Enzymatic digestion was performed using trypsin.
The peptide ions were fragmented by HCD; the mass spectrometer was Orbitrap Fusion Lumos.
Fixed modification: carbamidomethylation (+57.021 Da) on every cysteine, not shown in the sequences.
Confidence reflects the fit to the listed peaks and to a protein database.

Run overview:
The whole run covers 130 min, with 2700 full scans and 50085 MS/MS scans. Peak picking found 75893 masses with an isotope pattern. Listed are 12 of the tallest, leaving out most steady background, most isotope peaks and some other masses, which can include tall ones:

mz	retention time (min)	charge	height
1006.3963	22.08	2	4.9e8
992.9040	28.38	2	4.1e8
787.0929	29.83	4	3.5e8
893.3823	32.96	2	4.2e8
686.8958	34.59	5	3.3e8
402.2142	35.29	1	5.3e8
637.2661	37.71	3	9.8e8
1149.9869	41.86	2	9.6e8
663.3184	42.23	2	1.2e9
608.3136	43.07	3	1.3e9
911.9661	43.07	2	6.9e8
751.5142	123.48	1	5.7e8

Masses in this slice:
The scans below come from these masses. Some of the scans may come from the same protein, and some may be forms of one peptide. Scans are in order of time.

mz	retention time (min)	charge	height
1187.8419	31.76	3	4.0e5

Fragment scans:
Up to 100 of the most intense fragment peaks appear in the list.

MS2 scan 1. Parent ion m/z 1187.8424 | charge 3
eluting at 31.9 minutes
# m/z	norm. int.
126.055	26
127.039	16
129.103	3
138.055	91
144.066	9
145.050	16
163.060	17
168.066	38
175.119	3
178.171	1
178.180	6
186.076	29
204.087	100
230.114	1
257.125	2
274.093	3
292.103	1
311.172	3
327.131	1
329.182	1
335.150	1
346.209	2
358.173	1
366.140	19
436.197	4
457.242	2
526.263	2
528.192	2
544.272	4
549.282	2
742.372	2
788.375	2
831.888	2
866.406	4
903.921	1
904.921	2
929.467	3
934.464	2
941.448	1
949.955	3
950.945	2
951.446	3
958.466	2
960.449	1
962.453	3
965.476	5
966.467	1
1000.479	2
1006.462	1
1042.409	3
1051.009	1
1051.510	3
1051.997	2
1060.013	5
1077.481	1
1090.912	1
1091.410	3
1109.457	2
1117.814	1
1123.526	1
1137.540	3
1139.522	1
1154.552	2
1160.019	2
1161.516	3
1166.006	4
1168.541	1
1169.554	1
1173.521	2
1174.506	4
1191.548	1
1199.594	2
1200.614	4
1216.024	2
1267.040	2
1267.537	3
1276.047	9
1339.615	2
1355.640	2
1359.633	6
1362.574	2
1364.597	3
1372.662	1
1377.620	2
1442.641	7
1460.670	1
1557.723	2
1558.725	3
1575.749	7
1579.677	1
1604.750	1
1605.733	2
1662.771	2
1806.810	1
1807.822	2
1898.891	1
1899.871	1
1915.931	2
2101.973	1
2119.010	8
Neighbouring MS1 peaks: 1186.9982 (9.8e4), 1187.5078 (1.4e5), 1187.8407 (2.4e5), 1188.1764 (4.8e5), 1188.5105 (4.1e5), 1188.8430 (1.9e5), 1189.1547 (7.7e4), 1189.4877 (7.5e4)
Best hit: unassigned

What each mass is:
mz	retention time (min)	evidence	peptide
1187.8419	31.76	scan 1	no label